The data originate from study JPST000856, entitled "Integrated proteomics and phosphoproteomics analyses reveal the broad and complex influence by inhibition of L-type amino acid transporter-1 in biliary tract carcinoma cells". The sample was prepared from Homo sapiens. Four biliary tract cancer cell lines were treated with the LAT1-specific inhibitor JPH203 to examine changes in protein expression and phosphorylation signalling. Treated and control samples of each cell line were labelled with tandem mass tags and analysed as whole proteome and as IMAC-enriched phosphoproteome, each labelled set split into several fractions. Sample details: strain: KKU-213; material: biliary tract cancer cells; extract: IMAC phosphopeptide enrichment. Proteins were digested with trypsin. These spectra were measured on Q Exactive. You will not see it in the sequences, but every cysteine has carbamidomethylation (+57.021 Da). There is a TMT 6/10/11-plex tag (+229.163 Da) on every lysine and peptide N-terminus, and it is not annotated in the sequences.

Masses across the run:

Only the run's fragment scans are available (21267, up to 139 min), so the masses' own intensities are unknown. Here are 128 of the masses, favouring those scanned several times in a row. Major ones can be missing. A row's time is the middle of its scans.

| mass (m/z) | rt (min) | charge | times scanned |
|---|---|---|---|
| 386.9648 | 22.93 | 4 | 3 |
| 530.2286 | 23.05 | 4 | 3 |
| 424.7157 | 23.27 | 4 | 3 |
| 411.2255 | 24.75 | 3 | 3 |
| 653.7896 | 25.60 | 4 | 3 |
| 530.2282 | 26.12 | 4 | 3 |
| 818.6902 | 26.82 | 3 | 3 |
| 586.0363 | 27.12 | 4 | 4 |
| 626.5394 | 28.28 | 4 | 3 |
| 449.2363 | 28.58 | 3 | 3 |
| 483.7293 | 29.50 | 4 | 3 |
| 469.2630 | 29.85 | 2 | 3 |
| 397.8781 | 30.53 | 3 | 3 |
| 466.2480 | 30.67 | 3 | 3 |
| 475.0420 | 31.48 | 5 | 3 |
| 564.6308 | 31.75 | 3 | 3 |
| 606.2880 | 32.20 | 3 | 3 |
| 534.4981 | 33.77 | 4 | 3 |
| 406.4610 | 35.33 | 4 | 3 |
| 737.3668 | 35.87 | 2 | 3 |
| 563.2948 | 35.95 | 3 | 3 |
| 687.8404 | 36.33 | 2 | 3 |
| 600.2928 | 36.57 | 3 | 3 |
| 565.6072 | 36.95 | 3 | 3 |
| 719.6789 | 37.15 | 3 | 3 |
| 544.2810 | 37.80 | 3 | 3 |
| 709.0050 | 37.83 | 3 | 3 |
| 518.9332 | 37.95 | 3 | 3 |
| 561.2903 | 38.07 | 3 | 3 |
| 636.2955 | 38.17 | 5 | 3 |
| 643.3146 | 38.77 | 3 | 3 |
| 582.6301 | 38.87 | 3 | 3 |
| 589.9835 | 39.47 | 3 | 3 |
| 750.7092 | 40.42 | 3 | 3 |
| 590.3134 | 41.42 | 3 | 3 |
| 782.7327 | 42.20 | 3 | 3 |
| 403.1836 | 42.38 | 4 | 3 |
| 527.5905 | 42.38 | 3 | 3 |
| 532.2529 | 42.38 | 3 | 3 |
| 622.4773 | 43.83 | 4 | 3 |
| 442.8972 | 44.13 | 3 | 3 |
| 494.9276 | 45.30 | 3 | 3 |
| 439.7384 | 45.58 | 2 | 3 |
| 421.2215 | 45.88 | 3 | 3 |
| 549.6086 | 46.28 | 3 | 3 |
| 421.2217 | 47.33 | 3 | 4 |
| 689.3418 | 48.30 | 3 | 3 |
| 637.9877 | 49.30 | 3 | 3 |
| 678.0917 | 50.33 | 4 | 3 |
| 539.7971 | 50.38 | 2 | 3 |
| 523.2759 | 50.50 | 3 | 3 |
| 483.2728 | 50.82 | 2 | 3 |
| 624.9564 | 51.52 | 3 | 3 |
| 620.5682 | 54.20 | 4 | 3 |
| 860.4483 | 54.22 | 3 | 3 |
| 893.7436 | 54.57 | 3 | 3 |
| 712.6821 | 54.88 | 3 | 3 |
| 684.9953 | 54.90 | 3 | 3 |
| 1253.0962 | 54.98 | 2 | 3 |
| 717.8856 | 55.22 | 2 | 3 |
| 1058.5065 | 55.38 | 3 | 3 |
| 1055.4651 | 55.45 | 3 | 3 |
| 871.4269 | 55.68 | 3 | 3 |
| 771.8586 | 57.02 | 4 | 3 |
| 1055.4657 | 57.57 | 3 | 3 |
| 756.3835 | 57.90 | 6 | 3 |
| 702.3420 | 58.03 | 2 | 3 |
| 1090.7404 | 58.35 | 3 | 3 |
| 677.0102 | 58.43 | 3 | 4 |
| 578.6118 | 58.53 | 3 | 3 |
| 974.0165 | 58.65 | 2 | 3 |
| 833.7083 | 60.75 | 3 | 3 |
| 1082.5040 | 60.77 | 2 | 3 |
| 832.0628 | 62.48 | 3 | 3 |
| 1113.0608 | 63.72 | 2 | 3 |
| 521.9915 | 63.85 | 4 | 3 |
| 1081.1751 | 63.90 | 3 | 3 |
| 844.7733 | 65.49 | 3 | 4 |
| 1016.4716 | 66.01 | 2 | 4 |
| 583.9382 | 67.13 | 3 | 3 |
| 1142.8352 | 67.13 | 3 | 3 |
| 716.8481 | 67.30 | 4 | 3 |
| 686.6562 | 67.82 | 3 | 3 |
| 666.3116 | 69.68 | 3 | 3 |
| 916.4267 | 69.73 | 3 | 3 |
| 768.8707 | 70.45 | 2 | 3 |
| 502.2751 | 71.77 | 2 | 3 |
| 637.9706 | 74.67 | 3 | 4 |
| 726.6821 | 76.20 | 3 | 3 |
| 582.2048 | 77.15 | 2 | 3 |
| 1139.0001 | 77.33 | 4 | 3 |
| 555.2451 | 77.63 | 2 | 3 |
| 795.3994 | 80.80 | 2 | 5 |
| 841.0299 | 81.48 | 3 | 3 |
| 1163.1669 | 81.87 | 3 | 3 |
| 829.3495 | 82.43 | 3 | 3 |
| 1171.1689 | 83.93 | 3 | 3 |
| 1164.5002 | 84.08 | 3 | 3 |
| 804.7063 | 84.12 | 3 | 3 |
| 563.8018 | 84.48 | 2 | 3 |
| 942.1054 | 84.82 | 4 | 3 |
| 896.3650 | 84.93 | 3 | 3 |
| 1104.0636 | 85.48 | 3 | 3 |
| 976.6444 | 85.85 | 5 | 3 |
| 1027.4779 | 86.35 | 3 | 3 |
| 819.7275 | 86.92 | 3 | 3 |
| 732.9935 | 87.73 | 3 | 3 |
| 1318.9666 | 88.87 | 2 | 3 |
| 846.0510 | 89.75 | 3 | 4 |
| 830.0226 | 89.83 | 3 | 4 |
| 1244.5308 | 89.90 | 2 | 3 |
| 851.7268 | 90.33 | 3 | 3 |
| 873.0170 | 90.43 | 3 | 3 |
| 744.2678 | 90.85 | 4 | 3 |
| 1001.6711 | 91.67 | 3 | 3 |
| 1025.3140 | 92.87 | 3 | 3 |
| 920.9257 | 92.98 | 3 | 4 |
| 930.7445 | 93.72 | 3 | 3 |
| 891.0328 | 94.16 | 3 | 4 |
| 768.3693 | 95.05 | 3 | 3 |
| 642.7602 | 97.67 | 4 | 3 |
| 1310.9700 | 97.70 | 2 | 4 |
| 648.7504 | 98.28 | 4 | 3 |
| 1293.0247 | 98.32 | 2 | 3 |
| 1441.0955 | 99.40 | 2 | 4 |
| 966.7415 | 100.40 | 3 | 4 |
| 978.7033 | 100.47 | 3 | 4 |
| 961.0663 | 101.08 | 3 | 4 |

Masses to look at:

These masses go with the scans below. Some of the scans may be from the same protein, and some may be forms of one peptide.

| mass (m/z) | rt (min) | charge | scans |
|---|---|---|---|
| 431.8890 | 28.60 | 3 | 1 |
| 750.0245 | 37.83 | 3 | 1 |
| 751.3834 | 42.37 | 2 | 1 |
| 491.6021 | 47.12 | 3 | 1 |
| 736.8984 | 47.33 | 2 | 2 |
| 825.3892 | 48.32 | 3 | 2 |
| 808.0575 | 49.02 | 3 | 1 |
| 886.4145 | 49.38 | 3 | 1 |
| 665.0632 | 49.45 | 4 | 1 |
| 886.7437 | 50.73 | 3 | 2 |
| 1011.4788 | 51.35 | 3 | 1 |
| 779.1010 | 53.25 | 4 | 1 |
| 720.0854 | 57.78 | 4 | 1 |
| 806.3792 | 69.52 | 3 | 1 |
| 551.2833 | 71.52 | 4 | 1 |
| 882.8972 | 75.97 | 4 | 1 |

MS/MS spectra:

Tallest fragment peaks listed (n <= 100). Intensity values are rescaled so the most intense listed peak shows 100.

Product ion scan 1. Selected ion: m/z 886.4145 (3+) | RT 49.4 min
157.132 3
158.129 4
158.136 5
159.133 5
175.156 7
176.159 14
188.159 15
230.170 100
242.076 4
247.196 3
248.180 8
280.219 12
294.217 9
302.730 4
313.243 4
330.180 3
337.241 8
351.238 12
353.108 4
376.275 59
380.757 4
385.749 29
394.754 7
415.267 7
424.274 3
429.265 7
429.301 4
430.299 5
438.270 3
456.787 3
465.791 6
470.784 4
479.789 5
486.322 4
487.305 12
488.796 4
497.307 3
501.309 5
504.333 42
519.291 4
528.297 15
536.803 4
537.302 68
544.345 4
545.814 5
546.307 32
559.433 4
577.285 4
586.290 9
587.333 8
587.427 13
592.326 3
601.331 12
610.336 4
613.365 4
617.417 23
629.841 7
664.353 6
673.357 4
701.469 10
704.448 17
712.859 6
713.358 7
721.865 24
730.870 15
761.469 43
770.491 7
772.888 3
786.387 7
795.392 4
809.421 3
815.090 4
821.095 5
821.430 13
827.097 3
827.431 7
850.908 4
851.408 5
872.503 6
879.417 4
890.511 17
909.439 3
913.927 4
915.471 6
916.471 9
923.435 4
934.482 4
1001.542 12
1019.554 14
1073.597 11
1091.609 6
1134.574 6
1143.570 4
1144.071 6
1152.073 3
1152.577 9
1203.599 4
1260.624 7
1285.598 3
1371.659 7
Potential peptides:
1. KNS[+79.9663]STDQGS[+79.9663]DEEGSLQK: 70%
2. KNSS[+79.9663]TDQGS[+79.9663]DEEGSLQK: 15%
3. KNSST[+79.9663]DQGS[+79.9663]DEEGSLQK: 10%
Protein: General transcription factor 3C polypeptide 1 (GTF3C1, Q12789)
Assignments for the first candidate: cleaved tag at 230.170; b(6)-98(2+) at 537.302; y(1) at 376.275; y(5) at 761.469; y(2) at 504.333; b(3)-98(2+) at 385.749; y(3) at 617.417; y(4) at 704.448; y(6) at 890.511; y(7) at 1019.554; b(1) at 587.427; y(7)-18 at 1001.542; b(7)-98(2+) at 601.331; b(2)(2+) at 351.238; y(2)-17 at 487.305; b(6)-98 at 1073.597; b(2) at 701.469; b(1)(2+) at 294.217; b(6)(2+) at 586.290; b(4)-98(2+) at 429.265; y(10)-98 at 1260.624; b(3)-98 at 770.491; b(8)-98(2+) at 629.841; y(6)-18 at 872.503; y(8) at 1134.574; b(5)-98(2+) at 479.789; a(1) at 559.433; y(9)-98 at 1203.599; y(2)-18 at 486.322; b(6)-18(2+) at 577.285

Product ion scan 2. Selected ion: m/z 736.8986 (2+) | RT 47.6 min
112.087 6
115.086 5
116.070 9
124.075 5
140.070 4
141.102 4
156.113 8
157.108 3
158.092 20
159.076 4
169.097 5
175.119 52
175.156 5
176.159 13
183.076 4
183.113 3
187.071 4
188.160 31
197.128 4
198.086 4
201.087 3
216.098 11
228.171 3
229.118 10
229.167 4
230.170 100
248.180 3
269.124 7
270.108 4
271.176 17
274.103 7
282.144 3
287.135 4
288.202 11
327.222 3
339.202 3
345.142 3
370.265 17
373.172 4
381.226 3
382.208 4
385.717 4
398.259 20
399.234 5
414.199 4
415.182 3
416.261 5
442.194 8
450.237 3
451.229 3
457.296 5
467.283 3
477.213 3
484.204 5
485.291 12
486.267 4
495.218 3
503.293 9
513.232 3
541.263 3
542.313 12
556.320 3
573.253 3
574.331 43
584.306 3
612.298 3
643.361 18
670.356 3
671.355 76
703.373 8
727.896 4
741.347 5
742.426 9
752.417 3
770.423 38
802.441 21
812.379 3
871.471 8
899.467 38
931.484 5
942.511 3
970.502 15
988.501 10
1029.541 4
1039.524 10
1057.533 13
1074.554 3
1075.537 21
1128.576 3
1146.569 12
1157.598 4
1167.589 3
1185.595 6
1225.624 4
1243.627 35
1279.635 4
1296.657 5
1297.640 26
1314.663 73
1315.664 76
Potential peptides:
1. PASGEVEASQLR: 99%
Protein: Transmembrane protein 40 (TMEM40, Q8WWA1)
Assignments: cleaved tag at 230.170; b(5) at 671.355; y(1) at 175.119; y(5) at 574.331; b(7) at 899.467; b(6) at 770.423; y(7) at 802.441; y(10) at 1075.537; y(1)-17 at 158.092; b(2) at 398.259; a(5) at 643.361; a(2) at 370.265; y(2)-17 at 271.176; b(8) at 970.502; b(9) at 1057.533; b(3) at 485.291; y(11) at 1146.569; b(4) at 542.313; int SQ at 216.098; y(2) at 288.202; int EV at 229.118; b(9)-18 at 1039.524; y(9) at 988.501; a(6) at 742.426; y(4) at 503.293; a(7) at 871.471; y(6) at 703.373; int ASQ-18 at 269.124; int SGE at 274.103; imm. R-17 at 112.087; b(10) at 1185.595; y(3) at 416.261; y(3)-17 at 399.234; a(3) at 457.296; y(8) at 931.484; int ASQ at 287.135; a(9) at 1029.541; int SGEV at 373.172; y(4)-17 at 486.267; int GE at 187.071; a(10) at 1157.598; int AS at 159.076; int EA-18 at 183.076; prec-18(2+) at 727.896; int SQ-18 at 198.086; b(3)-18 at 467.283; int ASGE at 345.142; b(10)-18 at 1167.589; b(1) at 327.222; y(1)-18 at 157.108; int GEVE at 415.182; int EA at 201.087; a(8) at 942.511; y(5)-18 at 556.320; b(6)-18 at 752.417

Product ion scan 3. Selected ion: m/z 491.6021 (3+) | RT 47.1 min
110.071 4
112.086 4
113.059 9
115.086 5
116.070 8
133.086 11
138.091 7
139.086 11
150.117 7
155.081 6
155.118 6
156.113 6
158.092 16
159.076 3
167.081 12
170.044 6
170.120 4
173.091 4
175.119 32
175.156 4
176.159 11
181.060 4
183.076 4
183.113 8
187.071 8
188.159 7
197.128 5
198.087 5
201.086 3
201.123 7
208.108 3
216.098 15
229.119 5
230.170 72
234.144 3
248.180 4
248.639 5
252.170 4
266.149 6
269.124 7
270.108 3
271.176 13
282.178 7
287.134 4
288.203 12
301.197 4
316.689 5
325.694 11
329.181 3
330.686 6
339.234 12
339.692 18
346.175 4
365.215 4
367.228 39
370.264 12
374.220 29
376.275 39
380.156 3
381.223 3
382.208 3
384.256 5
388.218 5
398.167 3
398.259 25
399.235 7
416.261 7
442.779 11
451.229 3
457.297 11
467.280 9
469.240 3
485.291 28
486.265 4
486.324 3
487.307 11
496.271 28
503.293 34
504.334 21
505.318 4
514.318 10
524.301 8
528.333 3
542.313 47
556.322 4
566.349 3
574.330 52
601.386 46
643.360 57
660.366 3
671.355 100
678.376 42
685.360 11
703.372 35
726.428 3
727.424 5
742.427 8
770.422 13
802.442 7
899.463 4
The same neutral mass as scan 2, in a different charge state and at about the same time. Recurring here: scan 2's b(7), y(1), y(2), y(3), y(4), y(5), y(6) and y(7).
Potential peptides:
1. PASGEVEASQLR: 99%
Protein: Transmembrane protein 40 (TMEM40, Q8WWA1)
Assignments: b(5) at 671.355; cleaved tag at 230.170; a(5) at 643.360; y(5) at 574.330; b(4) at 542.313; y(6) at 703.372; y(4) at 503.293; y(1) at 175.119; b(3) at 485.291; b(2) at 398.259; y(1)-17 at 158.092; int ASG at 216.098; b(6) at 770.422; y(2)-17 at 271.176; a(2) at 370.264; y(2) at 288.203; y(6)-18 at 685.360; a(3) at 457.297; a(4) at 514.318; b(3)-18 at 467.280; a(6) at 742.427; b(4)-18 at 524.301; int ASQ-18 at 269.124; y(3)-17 at 399.235; y(3) at 416.261; y(7) at 802.442; int ASG-18 at 198.087; y(5)-18 at 556.322; int ASQ at 287.134; imm. R-17 at 112.086; b(7) at 899.463; y(4)-17 at 486.265; int SQL at 329.181

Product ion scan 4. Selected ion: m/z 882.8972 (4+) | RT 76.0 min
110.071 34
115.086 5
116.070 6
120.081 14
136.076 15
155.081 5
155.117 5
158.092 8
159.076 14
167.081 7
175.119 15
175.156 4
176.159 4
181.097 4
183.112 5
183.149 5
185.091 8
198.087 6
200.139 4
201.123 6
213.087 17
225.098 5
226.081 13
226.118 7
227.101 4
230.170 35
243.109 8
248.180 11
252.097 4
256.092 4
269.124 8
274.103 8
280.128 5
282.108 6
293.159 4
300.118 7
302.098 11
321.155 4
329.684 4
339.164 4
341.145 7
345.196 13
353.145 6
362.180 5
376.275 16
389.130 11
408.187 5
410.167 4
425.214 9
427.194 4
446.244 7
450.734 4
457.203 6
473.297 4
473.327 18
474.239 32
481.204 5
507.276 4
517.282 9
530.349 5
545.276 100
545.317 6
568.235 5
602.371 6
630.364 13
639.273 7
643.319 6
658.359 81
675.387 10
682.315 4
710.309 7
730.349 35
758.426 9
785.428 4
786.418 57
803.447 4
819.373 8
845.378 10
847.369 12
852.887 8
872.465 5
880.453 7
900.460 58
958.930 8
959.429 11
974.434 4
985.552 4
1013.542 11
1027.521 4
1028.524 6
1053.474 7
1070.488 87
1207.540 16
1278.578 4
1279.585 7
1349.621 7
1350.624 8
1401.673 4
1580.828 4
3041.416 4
Potential peptides:
1. DEALQNISADDLPDS[+79.9663]ASQAAHPQDSAFSYR: 55%
2. DEALQNISADDLPDSAS[+79.9663]QAAHPQDSAFSYR: 45%
Protein: GTPase-activating protein and VPS9 domain-containing protein 1 (GAPVD1, Q14C86)
Assignments for the first candidate: b(3) at 545.276; y(9) at 1070.488; b(4) at 658.359; b(6) at 900.460; b(5) at 786.418; y(6) at 730.349; cleaved tag at 230.170; imm. H at 110.071; b(2) at 474.239; int PD at 213.087; y(10) at 1207.540; imm. Y at 136.076; y(1) at 175.119; int SA at 159.076; imm. F at 120.081; a(4) at 630.364; b(1) at 345.196; b(7) at 1013.542; y(18)-98(2+) isotope at 959.429; int SADD at 389.130; int ADD at 302.098; y(7) at 845.378; a(5) at 758.426; y(3) at 425.214; a(3) at 517.282; int SAD at 274.103; y(1)-17 at 158.092; int PD-28 at 185.091; y(16)-98(2+) at 852.887; y(12) isotope at 1350.624; int QN at 243.109; y(18)-98(2+) at 958.930; int PQ at 226.118; a(2) at 446.244; int PQD at 341.145; y(12) at 1349.621; int IS at 201.123; y(5) at 643.319; a(6) at 872.465; int IS-18 at 183.112; y(3)-17 at 408.187; int SAD-18 at 256.092; y(2)-17 at 321.155; a(7) at 985.552; y(11) at 1278.578; b(11) at 1401.673

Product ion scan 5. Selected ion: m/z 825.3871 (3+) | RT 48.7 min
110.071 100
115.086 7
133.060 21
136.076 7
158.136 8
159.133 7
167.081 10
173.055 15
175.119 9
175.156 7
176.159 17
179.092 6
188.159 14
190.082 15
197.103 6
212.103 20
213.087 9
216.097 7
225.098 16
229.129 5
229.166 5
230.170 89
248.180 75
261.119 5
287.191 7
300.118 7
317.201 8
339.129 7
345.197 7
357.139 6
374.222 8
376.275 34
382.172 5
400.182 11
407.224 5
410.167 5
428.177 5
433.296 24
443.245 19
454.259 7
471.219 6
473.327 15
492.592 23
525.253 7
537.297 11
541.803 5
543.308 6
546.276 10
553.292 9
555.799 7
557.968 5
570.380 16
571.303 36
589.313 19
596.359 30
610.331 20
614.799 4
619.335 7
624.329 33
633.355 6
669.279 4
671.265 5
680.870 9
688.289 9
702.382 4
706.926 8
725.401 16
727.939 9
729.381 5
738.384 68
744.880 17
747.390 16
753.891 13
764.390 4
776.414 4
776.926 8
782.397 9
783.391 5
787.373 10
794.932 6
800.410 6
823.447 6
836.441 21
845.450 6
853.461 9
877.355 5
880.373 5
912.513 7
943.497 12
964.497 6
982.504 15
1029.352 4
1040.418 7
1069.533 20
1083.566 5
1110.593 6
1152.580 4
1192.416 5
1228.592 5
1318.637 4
Potential peptides:
1. GSS[+79.9663]QPNLSTSHSEQEYGK: 55%
2. GSSQPNLS[+79.9663]TSHSEQEYGK: 20%
3. GSSQPNLST[+79.9663]SHSEQEYGK: 5%
4. GSSQPNLSTS[+79.9663]HSEQEYGK: 5%
Protein: Isoform 2 of Epsin-2 (EPN2, O95208-2) (or a close relative)
Assignments for the first candidate: imm. H at 110.071; cleaved tag at 230.170; b(4)-98 at 571.303; y(1) at 376.275; y(3) at 596.359; y(2) at 433.296; y(7) at 1069.533; b(3)-98 at 443.245; y(4) at 725.401; y(6) at 982.504; b(6)-98 at 782.397; y(5) at 853.461; b(2) at 374.222; imm. Y at 136.076; b(1) at 287.191; y(6)-18 at 964.497; b(6) at 880.373; b(9)-98 at 1083.566; b(4) at 669.279

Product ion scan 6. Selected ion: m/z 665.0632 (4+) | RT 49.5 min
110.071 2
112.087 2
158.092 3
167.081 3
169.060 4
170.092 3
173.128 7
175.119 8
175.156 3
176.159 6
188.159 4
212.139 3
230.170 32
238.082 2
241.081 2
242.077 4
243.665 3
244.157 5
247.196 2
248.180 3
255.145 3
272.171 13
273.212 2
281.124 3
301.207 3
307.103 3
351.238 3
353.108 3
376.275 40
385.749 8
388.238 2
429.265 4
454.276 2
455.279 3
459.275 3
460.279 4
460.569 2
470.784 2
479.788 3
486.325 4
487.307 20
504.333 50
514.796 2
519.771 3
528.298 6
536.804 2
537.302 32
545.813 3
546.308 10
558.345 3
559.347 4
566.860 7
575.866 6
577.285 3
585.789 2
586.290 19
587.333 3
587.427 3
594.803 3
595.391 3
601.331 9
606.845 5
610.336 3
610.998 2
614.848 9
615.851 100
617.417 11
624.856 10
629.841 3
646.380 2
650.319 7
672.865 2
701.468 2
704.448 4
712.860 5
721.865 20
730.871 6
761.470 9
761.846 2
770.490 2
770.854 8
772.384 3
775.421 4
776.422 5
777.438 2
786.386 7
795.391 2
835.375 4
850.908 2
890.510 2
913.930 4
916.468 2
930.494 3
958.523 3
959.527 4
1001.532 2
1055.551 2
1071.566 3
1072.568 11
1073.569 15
Potential peptides:
1. KNS[+79.9663]STDQGS[+79.9663]DEEGSLQK: 95%
Protein: General transcription factor 3C polypeptide 1 (GTF3C1, Q12789)
Assignments: y(2) at 504.333; y(1) at 376.275; b(6)-98(2+) at 537.302; cleaved tag at 230.170; y(2)-17 at 487.307; b(6)(2+) at 586.290; y(3) at 617.417; y(5) at 761.470; b(7)-98(2+) at 601.331; b(10)-98(2+) at 770.854; b(3)-98(2+) at 385.749; b(7)(2+) at 650.319; y(2)-17(2+) at 244.157; y(2)-18 at 486.325; b(4)-98(2+) at 429.265; y(4) at 704.448; b(11)-98(2+) at 835.375; b(5)-98(2+) at 479.788; b(2)(2+) at 351.238; b(5)-18(2+) at 519.771; b(6)-18(2+) at 577.285; b(1) at 587.427; b(8)-98(2+) at 629.841; b(3)-98 at 770.490; y(6) at 890.510; b(2) at 701.468

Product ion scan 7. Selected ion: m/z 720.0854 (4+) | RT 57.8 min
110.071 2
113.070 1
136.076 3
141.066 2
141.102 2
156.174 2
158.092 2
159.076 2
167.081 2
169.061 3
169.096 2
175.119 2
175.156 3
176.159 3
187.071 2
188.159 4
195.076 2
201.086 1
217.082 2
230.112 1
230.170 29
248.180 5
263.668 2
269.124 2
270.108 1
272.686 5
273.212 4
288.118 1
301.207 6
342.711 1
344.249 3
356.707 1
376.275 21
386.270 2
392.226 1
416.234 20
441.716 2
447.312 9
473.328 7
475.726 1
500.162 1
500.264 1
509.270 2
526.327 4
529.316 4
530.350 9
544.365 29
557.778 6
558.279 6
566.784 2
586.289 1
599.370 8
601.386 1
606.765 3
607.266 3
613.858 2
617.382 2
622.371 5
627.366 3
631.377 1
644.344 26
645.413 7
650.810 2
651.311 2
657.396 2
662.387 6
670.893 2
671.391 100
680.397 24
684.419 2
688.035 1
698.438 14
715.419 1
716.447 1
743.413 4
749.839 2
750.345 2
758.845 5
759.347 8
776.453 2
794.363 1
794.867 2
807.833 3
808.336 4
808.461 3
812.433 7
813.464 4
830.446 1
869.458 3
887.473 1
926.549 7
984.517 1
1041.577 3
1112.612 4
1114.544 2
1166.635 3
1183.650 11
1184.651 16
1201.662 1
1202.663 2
Potential peptides:
1. RAS[+79.9663]WASEN[+0.9840]GETDAEGTQMTPAK at M+1: 90%
Protein: General transcription factor 3C polypeptide 1 (GTF3C1, Q12789)
Assignments: cleaved tag at 230.170; y(3) at 544.365; y(1) at 376.275; y(2) at 447.312; b(12)-98(2+) isotope at 759.347; y(4) at 645.413; b(8)-98(2+) isotope at 558.279; b(8)-98(2+) at 557.778; y(3)(2+) at 272.686; b(12)-98(2+) at 758.845; b(12)(2+) isotope at 808.336; b(3)-98 at 526.327; b(8)(2+) isotope at 607.266; b(12)(2+) at 807.833; b(8)(2+) at 606.765; y(5) at 776.453; b(10)-98(2+) isotope at 651.311; b(8)-98 at 1114.544; b(3)-98(2+) at 263.668; b(13)-98(2+) isotope at 794.867; b(10)-98(2+) at 650.810; b(1) at 386.270; b(4)-98(2+) at 356.707; b(5)-98(2+) at 392.226; b(6)-18(2+) at 475.726; b(7)-98(2+) at 500.264; b(9)-98(2+) at 586.289; b(13)-98(2+) at 794.363

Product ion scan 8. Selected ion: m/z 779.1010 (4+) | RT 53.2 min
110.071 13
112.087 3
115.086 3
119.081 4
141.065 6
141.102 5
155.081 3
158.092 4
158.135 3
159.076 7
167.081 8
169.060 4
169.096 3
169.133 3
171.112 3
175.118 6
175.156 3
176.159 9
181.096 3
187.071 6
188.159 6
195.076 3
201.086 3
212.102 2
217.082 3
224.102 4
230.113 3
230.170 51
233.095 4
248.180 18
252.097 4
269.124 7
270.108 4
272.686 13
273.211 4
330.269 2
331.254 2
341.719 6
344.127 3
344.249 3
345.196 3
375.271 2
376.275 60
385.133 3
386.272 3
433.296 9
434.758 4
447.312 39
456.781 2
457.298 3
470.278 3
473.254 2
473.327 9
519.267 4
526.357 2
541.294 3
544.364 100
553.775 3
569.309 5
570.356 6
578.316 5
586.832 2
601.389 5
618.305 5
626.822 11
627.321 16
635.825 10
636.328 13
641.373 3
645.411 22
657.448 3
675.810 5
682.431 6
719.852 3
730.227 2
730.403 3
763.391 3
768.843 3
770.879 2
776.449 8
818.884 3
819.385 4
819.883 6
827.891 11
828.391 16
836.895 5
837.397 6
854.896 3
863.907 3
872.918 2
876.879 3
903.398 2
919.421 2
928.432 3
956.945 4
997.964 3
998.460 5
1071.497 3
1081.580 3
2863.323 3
Potential peptides:
1. RRAS[+79.9663]WASEN[+0.9840]GETDAEGT[+79.9663]QMTPAK at M+1: 90%
Protein: General transcription factor 3C polypeptide 1 (GTF3C1, Q12789)
Assignments: y(3) at 544.364; y(1) at 376.275; cleaved tag at 230.170; y(2) at 447.312; y(4) at 645.411; y(3)(2+) at 272.686; b(9)-98(2+) isotope at 636.328; b(9)-98(2+) at 635.825; y(5) at 776.449; int AS at 159.076; int AS-18 at 141.065; b(13)-98(2+) isotope at 837.397; b(4)-98(2+) at 341.719; b(4)-98 at 682.431; int GE at 187.071; int PA-28 at 141.102; b(8)-98(2+) at 578.316; b(13)-98(2+) at 836.895; b(9)-18(2+) at 675.810; int GE-18 at 169.060; b(6)(2+) at 519.267; b(5)-98(2+) at 434.758; int MT at 233.095; b(13)-18(2+) at 876.879; b(11)-18(2+) at 768.843; int AE at 201.086; int PA at 169.096; int SE at 217.082; b(1) at 386.272; imm. R-17 at 112.087; b(7)-18(2+) at 553.775; b(6)-98(2+) at 470.278; y(3)-18 at 526.357

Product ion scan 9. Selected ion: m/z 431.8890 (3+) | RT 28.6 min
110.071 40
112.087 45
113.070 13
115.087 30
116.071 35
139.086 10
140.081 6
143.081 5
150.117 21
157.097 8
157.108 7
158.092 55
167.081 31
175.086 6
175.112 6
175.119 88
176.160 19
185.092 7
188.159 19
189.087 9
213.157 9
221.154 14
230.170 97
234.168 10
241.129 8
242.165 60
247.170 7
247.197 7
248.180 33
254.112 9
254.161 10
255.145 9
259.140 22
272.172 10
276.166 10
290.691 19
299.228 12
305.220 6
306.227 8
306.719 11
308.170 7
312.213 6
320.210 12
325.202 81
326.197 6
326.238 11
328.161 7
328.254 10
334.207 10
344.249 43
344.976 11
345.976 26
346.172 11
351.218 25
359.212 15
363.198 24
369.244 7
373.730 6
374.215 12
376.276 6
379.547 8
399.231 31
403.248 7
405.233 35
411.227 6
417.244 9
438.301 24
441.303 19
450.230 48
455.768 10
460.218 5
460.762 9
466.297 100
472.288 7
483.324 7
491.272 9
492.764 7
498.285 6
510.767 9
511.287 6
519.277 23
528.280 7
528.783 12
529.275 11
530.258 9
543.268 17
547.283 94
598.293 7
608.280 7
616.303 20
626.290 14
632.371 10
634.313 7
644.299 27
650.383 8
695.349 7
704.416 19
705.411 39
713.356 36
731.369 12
Potential peptides:
1. PRPS[+79.9663]PSSTR: 99%
Protein: Rho guanine nucleotide exchange factor 1 (ARHGEF1, Q92888)
Assignments: b(2)-17 at 466.297; cleaved tag at 230.170; y(5) at 547.283; y(1) at 175.119; b(4)-98(2+) at 325.202; b(2)(2+) at 242.165; y(1)-17 at 158.092; y(4) at 450.230; imm. R-17 at 112.087; y(7)-98 at 713.356; int PS-18 at 167.081; prec-98(3+) at 399.231; y(3) at 363.198; y(2)-17 at 259.140; y(6)-98 at 616.303; b(3)(2+) at 290.691; a(1) at 299.228; y(5)-18 at 529.275; y(3)-17 at 346.172; y(2) at 276.166; int RP at 254.161; b(7)-98(2+) at 460.762; b(6)-98(2+) at 417.244; y(5)-17 at 530.258; int ST at 189.087; int PS-28 at 157.097; y(1)-18 at 157.108; b(2) at 483.324; int PS at 185.092; b(5)-98(2+) at 373.730; b(8)-98(2+) at 511.287

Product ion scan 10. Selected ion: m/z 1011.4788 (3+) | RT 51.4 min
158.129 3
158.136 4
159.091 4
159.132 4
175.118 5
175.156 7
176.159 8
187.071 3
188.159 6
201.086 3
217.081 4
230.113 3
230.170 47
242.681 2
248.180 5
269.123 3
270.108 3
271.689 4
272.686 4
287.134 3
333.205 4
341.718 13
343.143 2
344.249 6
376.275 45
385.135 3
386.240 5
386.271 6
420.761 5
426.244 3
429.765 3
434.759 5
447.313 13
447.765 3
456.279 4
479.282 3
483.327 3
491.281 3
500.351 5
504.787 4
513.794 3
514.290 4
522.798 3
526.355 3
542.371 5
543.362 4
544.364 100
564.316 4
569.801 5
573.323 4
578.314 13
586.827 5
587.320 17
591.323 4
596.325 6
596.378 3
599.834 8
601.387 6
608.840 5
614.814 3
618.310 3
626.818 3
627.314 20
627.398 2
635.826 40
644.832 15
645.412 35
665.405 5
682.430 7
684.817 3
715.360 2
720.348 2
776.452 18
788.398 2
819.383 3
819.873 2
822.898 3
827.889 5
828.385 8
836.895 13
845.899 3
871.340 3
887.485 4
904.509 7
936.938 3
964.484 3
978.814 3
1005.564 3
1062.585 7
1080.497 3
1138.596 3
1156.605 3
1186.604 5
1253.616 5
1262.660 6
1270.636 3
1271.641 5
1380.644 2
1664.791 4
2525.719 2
Potential peptides:
1. RRASWAS[+79.9663]EN[+0.9840]GETDAEGTQMTPAK: 90%
Protein: General transcription factor 3C polypeptide 1 (GTF3C1, Q12789)
Assignments: y(3) at 544.364; cleaved tag at 230.170; y(1) at 376.275; b(9)-98(2+) at 635.826; y(4) at 645.412; y(5) at 776.452; y(2) at 447.313; b(8)-98(2+) at 578.314; b(4)-18(2+) at 341.718; b(13)-98(2+) at 836.895; y(8) at 1062.585; y(6) at 904.509; b(4)-18 at 682.430; b(1) at 386.271; y(10) at 1262.660; b(5)-18(2+) at 434.759; b(2) at 542.371; y(6)-17 at 887.485; y(14) at 1664.791; imm. W at 159.091; int TD at 217.081; b(2)(2+) at 271.689; y(3)(2+) at 272.686; int GTQ-18 at 269.123; y(3)-18 at 526.355; int TQ at 230.113; y(7) at 1005.564; int AE at 201.086; b(9)-98 at 1270.636; prec-98(3+) at 978.814; b(7)-98(2+) at 513.794; int GTQ at 287.134; b(9)(2+) at 684.817; b(15)-98(2+) at 936.938; int GE at 187.071; b(3)-17 at 596.378; b(6)(2+) at 479.282; y(4)-18 at 627.398

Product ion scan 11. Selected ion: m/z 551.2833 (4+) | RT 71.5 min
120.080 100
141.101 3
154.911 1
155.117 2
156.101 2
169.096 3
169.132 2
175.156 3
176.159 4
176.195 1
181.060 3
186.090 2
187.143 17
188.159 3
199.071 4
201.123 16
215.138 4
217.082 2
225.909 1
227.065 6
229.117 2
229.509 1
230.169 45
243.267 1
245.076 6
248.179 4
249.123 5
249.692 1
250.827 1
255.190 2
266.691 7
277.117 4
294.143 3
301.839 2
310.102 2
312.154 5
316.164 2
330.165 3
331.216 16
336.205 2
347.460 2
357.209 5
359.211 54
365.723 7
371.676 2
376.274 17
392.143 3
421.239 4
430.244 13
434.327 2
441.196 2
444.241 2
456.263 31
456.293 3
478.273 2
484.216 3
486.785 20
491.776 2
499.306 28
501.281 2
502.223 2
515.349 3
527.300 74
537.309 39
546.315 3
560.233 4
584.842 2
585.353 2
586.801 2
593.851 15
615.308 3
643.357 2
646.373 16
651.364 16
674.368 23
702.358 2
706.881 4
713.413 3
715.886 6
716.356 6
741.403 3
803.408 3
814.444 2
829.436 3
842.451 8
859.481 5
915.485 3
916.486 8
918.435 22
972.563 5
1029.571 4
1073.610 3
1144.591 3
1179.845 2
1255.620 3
Potential peptides:
1. EPAFEDITLES[+79.9663]ERK: 99%
Protein: Isoform 2 of Pre-mRNA-processing factor 40 homolog A (PRPF40A, O75400-2) (or a close relative)
Assignments: imm. F at 120.080; b(3) at 527.300; b(1) at 359.211; cleaved tag at 230.169; y(7)-98(2+) at 537.309; b(2) at 456.263; a(3) at 499.306; b(4) at 674.368; b(6) at 918.435; y(6)-98(2+) at 486.785; y(1) at 376.274; int IT-28 at 187.143; y(3)(2+) at 331.216; y(9)-98(2+) at 651.364; int DI-28 at 201.123; a(4) at 646.373; y(8)-98(2+) at 593.851; y(5)-98(2+) at 430.244; y(2)(2+) at 266.691; y(4)-98(2+) at 365.723; y(10)-98(2+) at 715.886; int ED-18 at 227.065; int ED at 245.076; int DIT-18 at 312.154; int FE-28 at 249.123; y(5)-98 at 859.481; y(6)-98 at 972.563; int FE at 277.117; int IT at 215.138; int PAFED at 560.233; b(5) at 803.408; int DIT at 330.165; y(2)-17 at 515.349; int FED at 392.143; y(13)(3+) at 615.308; y(7)-98 at 1073.610; int PA-28 at 141.101; int PA at 169.096; int DI at 229.117; int PAF at 316.164; int ED-28 at 217.082

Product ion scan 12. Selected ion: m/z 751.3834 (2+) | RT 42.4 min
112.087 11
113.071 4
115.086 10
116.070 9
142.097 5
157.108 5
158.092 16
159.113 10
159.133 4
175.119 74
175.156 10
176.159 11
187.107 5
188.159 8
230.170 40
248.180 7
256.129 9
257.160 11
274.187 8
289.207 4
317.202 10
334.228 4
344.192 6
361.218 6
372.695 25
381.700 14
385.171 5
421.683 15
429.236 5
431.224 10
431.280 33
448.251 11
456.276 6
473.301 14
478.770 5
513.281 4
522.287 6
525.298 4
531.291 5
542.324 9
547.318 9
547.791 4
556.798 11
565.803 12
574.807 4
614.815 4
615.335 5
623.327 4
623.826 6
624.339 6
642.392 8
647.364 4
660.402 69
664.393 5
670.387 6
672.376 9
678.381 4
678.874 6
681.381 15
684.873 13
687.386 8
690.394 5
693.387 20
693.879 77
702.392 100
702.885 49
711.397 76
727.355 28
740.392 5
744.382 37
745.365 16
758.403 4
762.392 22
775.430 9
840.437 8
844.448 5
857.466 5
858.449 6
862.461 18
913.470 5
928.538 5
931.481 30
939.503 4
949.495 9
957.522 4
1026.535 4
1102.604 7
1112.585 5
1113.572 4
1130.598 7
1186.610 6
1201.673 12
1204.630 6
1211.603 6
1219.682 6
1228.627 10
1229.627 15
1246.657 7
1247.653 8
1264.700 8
Potential peptides:
1. SRS[+79.9663]SDIVSSVR: 85%
2. SRSS[+79.9663]DIVSSVR: 10%
Protein: GTPase-activating protein and VPS9 domain-containing protein 1 (GAPVD1, Q14C86)
Assignments for the first candidate: prec-98(2+) at 702.392; y(1) at 175.119; y(6) at 660.402; cleaved tag at 230.170; b(5)-98 at 744.382; y(9)-98 at 931.481; b(5)-98(2+) at 372.695; y(8) at 862.461; y(1)-17 at 158.092; b(5)(2+) at 421.683; b(2) at 473.301; b(9)-98(2+) at 565.803; imm. R-17 at 112.087; y(2)-17 at 257.160; y(4) at 448.251; y(4)-17 at 431.224; b(1) at 317.202; int VS-28 at 159.113; b(3)-98 at 542.324; y(5) at 547.318; y(7) at 775.430; y(6)-18 at 642.392; y(2) at 274.187; b(9)-98 at 1130.598; y(3)-17 at 344.192; b(2)-17 at 456.276; y(3) at 361.218; b(8)-98(2+) at 522.287; b(6)-98(2+) at 429.236; int VS at 187.107; y(1)-18 at 157.108; b(10)-98(2+) at 615.335; b(7)-98(2+) at 478.770; b(6)-98 at 857.466; y(8)-18 at 844.448; a(1) at 289.207; y(7)-17 at 758.403

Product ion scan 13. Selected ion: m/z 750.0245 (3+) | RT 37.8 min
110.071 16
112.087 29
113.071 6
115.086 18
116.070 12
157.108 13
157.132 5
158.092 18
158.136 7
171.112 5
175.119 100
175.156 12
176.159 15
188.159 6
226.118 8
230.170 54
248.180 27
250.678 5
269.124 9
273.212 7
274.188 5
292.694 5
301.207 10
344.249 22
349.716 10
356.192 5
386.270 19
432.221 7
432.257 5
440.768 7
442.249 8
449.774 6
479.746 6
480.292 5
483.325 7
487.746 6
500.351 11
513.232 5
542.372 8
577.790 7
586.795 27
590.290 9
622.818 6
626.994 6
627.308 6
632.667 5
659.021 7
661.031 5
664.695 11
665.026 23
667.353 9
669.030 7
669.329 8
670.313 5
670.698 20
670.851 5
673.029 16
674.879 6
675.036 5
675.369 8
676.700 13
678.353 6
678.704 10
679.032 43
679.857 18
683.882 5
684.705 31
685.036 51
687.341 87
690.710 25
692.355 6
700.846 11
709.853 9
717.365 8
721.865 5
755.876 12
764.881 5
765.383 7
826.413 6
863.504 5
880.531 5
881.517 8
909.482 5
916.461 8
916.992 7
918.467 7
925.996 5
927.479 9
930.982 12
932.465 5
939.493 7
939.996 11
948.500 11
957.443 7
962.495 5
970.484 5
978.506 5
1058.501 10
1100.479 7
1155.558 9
Potential peptides:
1. RRS[+79.9663]SLS[+79.9663]PTMRPGTGAER: 55%
2. RRSS[+79.9663]LS[+79.9663]PTMRPGTGAER: 40%
Protein: Isoform 2 of Pre-mRNA-processing factor 40 homolog A (PRPF40A, O75400-2) (or a close relative)
Assignments for the first candidate: y(1) at 175.119; y(7) at 687.341; cleaved tag at 230.170; imm. R-17 at 112.087; y(11)(2+) at 586.795; b(1) at 386.270; y(1)-17 at 158.092; y(1)-18 at 157.108; y(10)-17 at 1058.501; b(4)-98(2+) at 349.716; y(6) at 590.290; y(11)-17 at 1155.558; y(7)-18 at 669.329; b(2) at 542.372; prec-98(3+) at 717.365; y(11)-18(2+) at 577.790; y(4) at 432.221; y(8)-17 at 826.413; y(9)(2+) at 487.746; b(5) at 909.482; int PGTGAE at 513.232; b(6)-98 at 978.506; y(7)-17 at 670.313

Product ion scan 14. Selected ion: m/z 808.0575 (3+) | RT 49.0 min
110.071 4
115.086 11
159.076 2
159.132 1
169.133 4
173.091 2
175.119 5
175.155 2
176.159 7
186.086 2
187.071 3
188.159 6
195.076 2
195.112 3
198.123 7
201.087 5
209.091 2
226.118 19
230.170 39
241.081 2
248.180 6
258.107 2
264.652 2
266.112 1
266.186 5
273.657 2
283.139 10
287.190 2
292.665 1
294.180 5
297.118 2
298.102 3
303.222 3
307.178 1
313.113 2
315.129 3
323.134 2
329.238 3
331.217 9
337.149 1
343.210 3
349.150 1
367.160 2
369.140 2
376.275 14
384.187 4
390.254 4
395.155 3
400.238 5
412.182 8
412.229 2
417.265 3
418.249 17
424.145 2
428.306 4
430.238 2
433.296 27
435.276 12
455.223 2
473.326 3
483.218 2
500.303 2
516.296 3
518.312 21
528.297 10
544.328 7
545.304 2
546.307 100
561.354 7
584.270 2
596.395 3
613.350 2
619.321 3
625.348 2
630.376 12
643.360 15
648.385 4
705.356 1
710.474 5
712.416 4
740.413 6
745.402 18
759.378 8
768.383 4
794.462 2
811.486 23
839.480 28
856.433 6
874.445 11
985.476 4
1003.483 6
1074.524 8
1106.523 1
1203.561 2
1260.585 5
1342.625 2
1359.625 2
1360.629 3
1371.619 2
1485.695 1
Potential peptides:
1. TSQPPVPQGEAEEDS[+79.9663]QGK: 99%
Protein: General transcription factor 3C polypeptide 1 (GTF3C1, Q12789)
Assignments: b(3) at 546.307; cleaved tag at 230.170; b(6) at 839.480; y(2) at 433.296; a(6) at 811.486; a(3) at 518.312; int QP at 226.118; y(5)-98 at 745.402; b(2) at 418.249; b(4) at 643.360; y(1) at 376.275; y(4)-98 at 630.376; y(6)-98 at 874.445; b(3)-18 at 528.297; int PQG at 283.139; b(1) at 331.217; int PQGE at 412.182; y(8)-98 at 1074.524; y(3) at 561.354; y(3)-17 at 544.328; int QP-28 at 198.123; y(7)-98 at 1003.483; b(5) at 740.413; y(10)-98 at 1260.585; int EA at 201.087; int PPV at 294.180; b(2)-18 at 400.238; a(5) at 712.416; a(2) at 390.254; int GE at 187.071; int QGE at 315.129; a(1) at 303.222; int PP at 195.112; int EA-28 at 173.091; int PQGEA at 483.218; y(9)-98 at 1203.561; int GEA at 258.107; int QGE-18 at 297.118; b(4)-18 at 625.348; int QG at 186.086; int GE-28 at 159.076; y(12)-98 at 1485.695

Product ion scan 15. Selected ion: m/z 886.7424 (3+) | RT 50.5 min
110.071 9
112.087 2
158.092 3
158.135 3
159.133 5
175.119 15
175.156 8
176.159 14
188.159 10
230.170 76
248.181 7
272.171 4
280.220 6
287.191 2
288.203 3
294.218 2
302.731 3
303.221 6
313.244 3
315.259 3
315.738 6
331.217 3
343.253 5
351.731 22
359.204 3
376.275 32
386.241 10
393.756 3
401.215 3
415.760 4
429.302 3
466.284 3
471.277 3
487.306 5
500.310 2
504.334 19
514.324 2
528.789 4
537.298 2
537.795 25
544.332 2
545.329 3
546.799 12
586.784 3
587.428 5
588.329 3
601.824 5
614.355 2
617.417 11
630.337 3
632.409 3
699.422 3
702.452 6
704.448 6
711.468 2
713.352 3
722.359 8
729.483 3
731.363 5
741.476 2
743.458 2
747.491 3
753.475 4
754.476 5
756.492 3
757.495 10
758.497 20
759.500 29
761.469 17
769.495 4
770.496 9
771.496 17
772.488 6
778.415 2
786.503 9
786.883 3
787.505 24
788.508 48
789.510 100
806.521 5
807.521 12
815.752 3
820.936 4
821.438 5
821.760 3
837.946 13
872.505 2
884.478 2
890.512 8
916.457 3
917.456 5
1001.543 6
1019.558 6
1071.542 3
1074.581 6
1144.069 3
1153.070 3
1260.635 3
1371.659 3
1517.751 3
Potential peptides:
1. KNSST[+79.9663]DQGS[+79.9663]DEEGSLQK at M+1: 40%
2. KNS[+79.9663]STDQGS[+79.9663]DEEGSLQK at M+1: 30%
3. KNSS[+79.9663]TDQGS[+79.9663]DEEGSLQK at M+1: 15%
4. KN[+0.9840]SS[+79.9663]T[+79.9663]DQGSDEEGSLQK: 10%
Protein: General transcription factor 3C polypeptide 1 (GTF3C1, Q12789)
Assignments for the first candidate: b(3) isotope at 789.510; cleaved tag at 230.170; b(3) at 788.508; y(1) at 376.275; b(6)-98(2+) isotope at 537.795; y(2) at 504.334; y(5) at 761.469; b(3)-18 isotope at 771.496; y(3) at 617.417; b(3)-17(2+) at 386.241; b(3)-18 at 770.496; y(6) at 890.512; y(7) at 1019.558; y(4) at 704.448; y(7)-18 at 1001.543; y(2)-17 at 487.306; b(1) at 587.428; y(10)-98 at 1260.635; y(6)-18 at 872.505; b(6)-98(2+) at 537.298; b(1)(2+) at 294.218; y(5)-18 at 743.458

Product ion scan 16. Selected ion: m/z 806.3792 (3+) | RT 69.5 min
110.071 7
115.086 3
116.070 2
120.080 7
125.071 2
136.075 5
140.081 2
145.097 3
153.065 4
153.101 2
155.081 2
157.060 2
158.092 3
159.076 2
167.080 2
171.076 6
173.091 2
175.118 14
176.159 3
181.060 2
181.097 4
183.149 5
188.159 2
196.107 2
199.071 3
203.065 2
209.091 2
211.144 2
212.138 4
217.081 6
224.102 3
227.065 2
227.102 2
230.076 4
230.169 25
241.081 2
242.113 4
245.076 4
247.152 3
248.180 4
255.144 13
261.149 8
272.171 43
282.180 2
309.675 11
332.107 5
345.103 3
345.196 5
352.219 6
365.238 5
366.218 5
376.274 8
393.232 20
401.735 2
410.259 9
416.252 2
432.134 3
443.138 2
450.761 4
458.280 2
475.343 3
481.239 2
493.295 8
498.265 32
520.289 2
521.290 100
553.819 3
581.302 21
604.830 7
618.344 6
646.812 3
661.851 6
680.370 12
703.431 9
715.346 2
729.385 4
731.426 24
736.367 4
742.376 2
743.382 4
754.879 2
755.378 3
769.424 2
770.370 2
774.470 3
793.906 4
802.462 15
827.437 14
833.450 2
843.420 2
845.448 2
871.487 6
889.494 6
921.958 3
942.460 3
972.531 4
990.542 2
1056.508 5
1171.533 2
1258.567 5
Potential peptides:
1. YQPLASTASDNDFVT[+79.9663]PEPR: 99%
Protein: Condensin complex subunit 1 (NCAPD2, Q15021)
Assignments: b(2) at 521.290; y(2) at 272.171; y(4) at 498.265; cleaved tag at 230.169; b(4) at 731.426; y(5)-98 at 581.302; b(1) at 393.232; b(5) at 802.462; y(1) at 175.118; y(7)-98 at 827.437; y(2)-17 at 255.144; y(6)-98 at 680.370; a(4) at 703.431; a(2) at 493.295; imm. F at 120.080; b(6) at 889.494; b(3) at 618.344; b(6)-18 at 871.487; imm. Y at 136.075; int PL-28 at 183.149; y(11)-98 at 1258.567; y(9)-98 at 1056.508; a(1) at 365.238; int DN at 230.076; b(7)-18 at 972.531; y(1)-17 at 158.092; int SDND at 432.134; a(5) at 774.470; int TA-28 at 145.097; y(8)-98 at 942.460; int DND at 345.103; int PE-18 at 209.091; int PL at 211.144; int PE at 227.102; int SD at 203.065; y(10)-98 at 1171.533; b(7) at 990.542; int AS at 159.076; int TA at 173.091; y(4)-17 at 481.239; int TA-18 at 155.081; int PLA at 282.180

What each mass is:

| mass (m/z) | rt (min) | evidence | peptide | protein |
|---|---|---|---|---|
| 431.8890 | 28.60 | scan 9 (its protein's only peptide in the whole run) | PRPS[+79.9663]PSSTR | ARHGEF1 (rests on one peptide) |
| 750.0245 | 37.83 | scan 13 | RRS[+79.9663]SLS[+79.9663]PTMRPGTGAER (site uncertain) | PRPF40A (or a close relative) |
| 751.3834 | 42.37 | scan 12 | SRS[+79.9663]SDIVSSVR (site uncertain) | GAPVD1 |
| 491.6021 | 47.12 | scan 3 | PASGEVEASQLR | TMEM40 |
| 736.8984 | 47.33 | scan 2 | PASGEVEASQLR | TMEM40 |
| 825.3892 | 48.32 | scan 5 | GSS[+79.9663]QPNLSTSHSEQEYGK (site uncertain) | EPN2 (or a close relative) |
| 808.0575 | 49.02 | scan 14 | TSQPPVPQGEAEEDS[+79.9663]QGK | GTF3C1 |
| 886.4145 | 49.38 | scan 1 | KNS[+79.9663]STDQGS[+79.9663]DEEGSLQK (site uncertain) | GTF3C1 |
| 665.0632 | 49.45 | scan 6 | KNS[+79.9663]STDQGS[+79.9663]DEEGSLQK | GTF3C1 |
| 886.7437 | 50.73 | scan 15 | KNSST[+79.9663]DQGS[+79.9663]DEEGSLQK at M+1 (modification uncertain) | GTF3C1 |
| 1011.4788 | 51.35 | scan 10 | RRASWAS[+79.9663]EN[+0.9840]GETDAEGTQMTPAK | GTF3C1 |
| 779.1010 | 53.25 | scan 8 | RRAS[+79.9663]WASEN[+0.9840]GETDAEGT[+79.9663]QMTPAK at M+1 | GTF3C1 |
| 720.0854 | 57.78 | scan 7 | RAS[+79.9663]WASEN[+0.9840]GETDAEGTQMTPAK at M+1 | GTF3C1 |
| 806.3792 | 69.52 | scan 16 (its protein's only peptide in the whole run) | YQPLASTASDNDFVT[+79.9663]PEPR | NCAPD2 (rests on one peptide) |
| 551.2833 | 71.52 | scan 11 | EPAFEDITLES[+79.9663]ERK | PRPF40A (or a close relative) |
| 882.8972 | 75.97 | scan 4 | DEALQNISADDLPDS[+79.9663]ASQAAHPQDSAFSYR (site uncertain) | GAPVD1 |

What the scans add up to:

- Scans 1, 6, 7, 8, 10, 14 and 15: 4 peptides of General transcription factor 3C polypeptide 1 (GTF3C1, Q12789). These scans cover residues 725-742, 1060-1076 and 1862-1884 of its 2109 residues.
- Scans 4 and 12: 2 peptides of GTPase-activating protein and VPS9 domain-containing protein 1 (GAPVD1, Q14C86). These scans cover residues 900-910 and 1089-1118 of its 1478 residues.
- Scans 11 and 13: 2 peptides of Isoform 2 of Pre-mRNA-processing factor 40 homolog A (PRPF40A, O75400-2). These scans cover residues 8-24 and 750-763 of its 930 residues. Each could also come from a close relative.